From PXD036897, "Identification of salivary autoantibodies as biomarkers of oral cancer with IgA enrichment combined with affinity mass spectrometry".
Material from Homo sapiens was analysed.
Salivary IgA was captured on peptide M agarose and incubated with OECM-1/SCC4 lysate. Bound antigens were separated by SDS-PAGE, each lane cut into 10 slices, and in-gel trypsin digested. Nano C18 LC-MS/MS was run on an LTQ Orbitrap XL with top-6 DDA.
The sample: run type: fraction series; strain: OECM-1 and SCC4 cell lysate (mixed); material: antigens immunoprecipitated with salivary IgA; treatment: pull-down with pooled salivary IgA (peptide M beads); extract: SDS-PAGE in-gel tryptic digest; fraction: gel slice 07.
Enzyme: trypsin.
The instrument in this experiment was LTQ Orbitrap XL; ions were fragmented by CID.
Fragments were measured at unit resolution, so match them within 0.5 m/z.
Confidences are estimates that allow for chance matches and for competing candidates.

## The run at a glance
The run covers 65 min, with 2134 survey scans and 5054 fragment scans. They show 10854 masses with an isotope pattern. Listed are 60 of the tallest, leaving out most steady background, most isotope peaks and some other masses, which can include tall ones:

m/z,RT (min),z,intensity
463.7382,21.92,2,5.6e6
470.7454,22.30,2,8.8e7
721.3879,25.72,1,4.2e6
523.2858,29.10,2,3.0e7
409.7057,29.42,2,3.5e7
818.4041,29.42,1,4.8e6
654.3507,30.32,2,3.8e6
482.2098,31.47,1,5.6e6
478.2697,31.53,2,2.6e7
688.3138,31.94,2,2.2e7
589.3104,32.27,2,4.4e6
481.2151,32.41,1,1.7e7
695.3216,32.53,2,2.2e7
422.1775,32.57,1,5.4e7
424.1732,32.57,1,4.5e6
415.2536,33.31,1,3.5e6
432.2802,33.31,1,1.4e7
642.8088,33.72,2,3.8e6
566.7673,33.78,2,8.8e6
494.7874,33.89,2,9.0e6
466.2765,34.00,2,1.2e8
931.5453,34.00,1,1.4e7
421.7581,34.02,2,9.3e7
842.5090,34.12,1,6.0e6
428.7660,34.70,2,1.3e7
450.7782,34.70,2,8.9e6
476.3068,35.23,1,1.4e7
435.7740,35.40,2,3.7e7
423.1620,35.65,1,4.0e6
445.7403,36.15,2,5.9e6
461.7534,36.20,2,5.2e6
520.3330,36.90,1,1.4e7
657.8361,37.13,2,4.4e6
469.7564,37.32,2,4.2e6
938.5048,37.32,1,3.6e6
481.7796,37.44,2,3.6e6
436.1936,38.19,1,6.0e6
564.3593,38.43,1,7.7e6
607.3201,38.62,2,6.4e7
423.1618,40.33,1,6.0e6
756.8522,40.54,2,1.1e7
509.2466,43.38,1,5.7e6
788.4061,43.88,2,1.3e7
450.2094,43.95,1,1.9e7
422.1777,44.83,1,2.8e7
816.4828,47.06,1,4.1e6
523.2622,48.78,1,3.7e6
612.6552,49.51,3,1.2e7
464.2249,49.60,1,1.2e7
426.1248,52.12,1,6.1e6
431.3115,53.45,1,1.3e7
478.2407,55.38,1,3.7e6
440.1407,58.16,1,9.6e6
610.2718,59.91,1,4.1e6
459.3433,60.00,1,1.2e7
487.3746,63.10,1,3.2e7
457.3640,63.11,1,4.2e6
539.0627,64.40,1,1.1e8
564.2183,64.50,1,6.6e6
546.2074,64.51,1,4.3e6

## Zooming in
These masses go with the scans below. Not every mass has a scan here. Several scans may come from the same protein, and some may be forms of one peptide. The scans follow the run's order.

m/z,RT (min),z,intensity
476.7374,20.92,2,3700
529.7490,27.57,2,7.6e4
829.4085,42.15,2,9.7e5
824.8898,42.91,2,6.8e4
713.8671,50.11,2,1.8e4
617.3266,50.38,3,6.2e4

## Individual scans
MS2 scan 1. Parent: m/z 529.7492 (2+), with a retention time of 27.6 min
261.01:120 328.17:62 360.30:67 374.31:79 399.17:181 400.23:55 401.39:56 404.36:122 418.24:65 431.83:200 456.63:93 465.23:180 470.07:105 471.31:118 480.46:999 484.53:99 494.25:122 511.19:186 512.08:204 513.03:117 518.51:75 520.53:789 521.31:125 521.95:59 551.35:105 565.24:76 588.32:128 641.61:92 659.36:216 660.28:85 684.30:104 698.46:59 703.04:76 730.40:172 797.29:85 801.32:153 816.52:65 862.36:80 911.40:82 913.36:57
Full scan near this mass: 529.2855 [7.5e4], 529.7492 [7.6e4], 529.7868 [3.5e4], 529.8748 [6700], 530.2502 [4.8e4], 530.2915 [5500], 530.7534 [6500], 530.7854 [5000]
Fragment assignments:
y(3) 418.24
y(4) 565.24
y(6) 862.36
y(6)²⁺ 431.83
y(7)²⁺ 480.46
b(4) 494.25
prec-H2O²⁺ 520.53
Leading candidate: VPC[+57.0215]HFPC[+71.0371]K (more likely than not, 70%) or another sequence or form (less likely, 30%)
From: Polymeric immunoglobulin receptor (PIGR, P01833), if the peptide is right

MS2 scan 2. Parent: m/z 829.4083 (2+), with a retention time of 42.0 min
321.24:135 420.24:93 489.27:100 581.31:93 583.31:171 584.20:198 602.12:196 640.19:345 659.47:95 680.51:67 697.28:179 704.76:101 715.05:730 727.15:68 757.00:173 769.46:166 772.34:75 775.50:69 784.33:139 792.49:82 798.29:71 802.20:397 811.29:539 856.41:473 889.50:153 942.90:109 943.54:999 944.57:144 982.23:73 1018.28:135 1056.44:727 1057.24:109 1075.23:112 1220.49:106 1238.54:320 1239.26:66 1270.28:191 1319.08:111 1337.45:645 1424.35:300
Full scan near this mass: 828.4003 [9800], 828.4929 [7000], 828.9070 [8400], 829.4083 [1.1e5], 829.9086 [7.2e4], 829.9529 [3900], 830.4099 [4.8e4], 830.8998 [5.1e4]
Fragment assignments:
y(3) 321.24
y(4) 420.24
y(5) 583.31
y(6) 640.19
y(7) 769.46
y(8) 856.41
y(9) 943.54
y(10) 1056.44
y(12) 1270.28
y(14)²⁺ 772.34
b(5) 489.27
b(6) 602.12
b(7) 715.05
b(8) 802.20
b(9) 889.50
b(10) 1018.28
b(11) 1075.23
b(12) 1238.54
b(13) 1337.45
b(14) 1424.35
b(6)-H2O 584.20
b(7)-H2O 697.28
b(8)-H2O 784.33
b(12)-H2O 1220.49
y(9) M+1 944.57
Leading candidate: GGC[+57.0215]ITLISSEGYVSSK (almost certain, 99%)
From: Polymeric immunoglobulin receptor (PIGR, P01833)

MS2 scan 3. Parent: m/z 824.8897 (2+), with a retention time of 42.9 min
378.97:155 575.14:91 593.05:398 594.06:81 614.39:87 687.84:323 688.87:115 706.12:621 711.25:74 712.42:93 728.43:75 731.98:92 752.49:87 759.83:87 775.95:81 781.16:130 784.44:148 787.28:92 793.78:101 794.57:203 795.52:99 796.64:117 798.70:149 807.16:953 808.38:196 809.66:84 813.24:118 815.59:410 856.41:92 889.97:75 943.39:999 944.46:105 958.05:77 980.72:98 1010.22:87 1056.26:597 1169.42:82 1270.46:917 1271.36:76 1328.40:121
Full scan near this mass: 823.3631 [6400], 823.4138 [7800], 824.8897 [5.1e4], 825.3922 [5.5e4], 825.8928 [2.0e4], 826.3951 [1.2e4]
Fragment assignments:
y(8) 856.41
y(9) 943.39
y(10) 1056.26
y(11) 1169.42
y(12) 1270.46
b(4) 378.97
b(6) 593.05
b(7) 706.12
b(13) 1328.40
y(15)-H2O²⁺ 787.28
b(6)-H2O 575.14
prec-H2O²⁺ 815.59
b(6) M+1 594.06
y(9) M+1 944.46
y(12) M+1 1271.36
Leading candidate: GGC[+47.9847]ITLISSEGYVSSK (less likely, 35%) or another sequence or form (more likely than not, 65%)
From: Polymeric immunoglobulin receptor (PIGR, P01833), if the peptide is right

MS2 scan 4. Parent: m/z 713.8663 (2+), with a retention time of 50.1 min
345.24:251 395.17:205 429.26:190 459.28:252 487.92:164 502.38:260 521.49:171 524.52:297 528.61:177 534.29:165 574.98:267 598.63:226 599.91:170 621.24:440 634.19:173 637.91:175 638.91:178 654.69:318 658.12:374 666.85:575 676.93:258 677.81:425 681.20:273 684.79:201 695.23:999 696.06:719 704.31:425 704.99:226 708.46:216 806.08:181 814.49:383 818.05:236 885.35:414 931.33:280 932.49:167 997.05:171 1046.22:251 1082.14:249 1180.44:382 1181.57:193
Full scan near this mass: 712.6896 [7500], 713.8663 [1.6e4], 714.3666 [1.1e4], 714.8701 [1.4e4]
Fragment assignments: none made
Leading candidate: unknown

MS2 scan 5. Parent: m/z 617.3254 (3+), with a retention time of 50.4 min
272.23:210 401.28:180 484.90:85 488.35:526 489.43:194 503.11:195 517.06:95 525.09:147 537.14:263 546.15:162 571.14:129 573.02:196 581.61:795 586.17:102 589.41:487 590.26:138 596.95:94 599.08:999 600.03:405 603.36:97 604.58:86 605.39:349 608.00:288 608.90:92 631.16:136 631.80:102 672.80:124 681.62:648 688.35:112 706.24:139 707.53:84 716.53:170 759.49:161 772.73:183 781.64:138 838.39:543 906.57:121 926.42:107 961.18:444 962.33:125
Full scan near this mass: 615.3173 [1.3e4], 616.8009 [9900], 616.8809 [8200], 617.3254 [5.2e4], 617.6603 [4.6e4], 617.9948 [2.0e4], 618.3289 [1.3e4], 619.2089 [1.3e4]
Fragment assignments:
y(3) 401.28
y(4) 488.35
y(5) 589.41
y(6) 688.35
y(7) 759.49
y(8) 906.57
y(11)²⁺ 605.39
b(2) 272.23
b(11)²⁺ 581.61
b(12)²⁺ 631.80
b(13)²⁺ 681.62
b(16)²⁺ 838.39
b(9)-H2O 926.42
b(11)-H2O²⁺ 573.02
b(13)-H2O²⁺ 672.80
b(14)-H2O²⁺ 716.53
y(4) M+1 489.43
y(5) M+1 590.26
Leading candidate: QE[+14.0157]PSQGTTTFAVTSILR (more likely than not, 80%) or another sequence or form (less likely, 20%)
From: Immunoglobulin heavy constant alpha 1 (IGHA1, P01876), if the peptide is right

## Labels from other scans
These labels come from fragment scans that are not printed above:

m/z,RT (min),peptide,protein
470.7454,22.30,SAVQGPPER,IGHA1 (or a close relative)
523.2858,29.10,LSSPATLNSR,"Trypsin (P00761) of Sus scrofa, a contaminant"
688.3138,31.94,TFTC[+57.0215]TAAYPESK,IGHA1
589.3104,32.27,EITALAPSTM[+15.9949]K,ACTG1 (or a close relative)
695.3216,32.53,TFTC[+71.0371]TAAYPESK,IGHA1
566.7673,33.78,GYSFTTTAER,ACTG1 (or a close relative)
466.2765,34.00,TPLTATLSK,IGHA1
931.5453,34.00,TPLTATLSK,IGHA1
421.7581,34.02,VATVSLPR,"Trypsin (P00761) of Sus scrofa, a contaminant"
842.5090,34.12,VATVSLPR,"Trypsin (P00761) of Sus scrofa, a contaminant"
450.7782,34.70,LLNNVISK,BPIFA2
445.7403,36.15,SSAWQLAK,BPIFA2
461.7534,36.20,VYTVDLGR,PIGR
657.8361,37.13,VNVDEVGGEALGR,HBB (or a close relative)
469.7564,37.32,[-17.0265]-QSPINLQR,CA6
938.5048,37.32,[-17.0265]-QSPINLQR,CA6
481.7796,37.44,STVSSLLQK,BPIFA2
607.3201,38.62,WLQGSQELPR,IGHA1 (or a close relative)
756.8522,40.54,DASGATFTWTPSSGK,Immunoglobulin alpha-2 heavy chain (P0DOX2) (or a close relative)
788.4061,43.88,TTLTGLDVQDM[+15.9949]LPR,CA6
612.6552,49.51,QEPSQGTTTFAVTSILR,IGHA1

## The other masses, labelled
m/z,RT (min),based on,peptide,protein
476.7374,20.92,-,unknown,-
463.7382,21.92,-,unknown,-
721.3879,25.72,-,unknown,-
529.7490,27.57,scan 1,VPC[+57.0215]HFPC[+71.0371]K (uncertain),"PIGR, if the peptide is right"
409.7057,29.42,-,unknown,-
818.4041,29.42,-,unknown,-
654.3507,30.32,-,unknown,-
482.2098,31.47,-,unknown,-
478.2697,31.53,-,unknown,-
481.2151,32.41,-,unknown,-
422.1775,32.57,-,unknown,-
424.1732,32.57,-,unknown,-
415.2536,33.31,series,"likely an ethoxylated polymer, one of a series 44.026 Da apart in neutral mass",-
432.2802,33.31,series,"likely an ethoxylated polymer, one of a series 44.026 Da apart in neutral mass",-
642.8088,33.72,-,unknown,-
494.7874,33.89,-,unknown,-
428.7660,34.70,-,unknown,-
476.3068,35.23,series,"likely an ethoxylated polymer, one of a series 44.026 Da apart in neutral mass",-
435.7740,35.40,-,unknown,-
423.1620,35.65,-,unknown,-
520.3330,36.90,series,"likely an ethoxylated polymer, one of a series 44.026 Da apart in neutral mass",-
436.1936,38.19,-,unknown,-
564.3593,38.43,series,"likely an ethoxylated polymer, one of a series 44.026 Da apart in neutral mass",-
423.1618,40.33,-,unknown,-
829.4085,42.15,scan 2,GGC[+57.0215]ITLISSEGYVSSK,PIGR
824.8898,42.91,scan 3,GGC[+47.9847]ITLISSEGYVSSK (only a guess),"PIGR, if the peptide is right"
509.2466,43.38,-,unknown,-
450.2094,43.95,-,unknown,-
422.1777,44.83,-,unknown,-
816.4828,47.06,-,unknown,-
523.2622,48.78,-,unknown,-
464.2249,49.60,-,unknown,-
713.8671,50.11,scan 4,unknown,-
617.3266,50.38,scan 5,QE[+14.0157]PSQGTTTFAVTSILR (uncertain),"IGHA1, if the peptide is right"
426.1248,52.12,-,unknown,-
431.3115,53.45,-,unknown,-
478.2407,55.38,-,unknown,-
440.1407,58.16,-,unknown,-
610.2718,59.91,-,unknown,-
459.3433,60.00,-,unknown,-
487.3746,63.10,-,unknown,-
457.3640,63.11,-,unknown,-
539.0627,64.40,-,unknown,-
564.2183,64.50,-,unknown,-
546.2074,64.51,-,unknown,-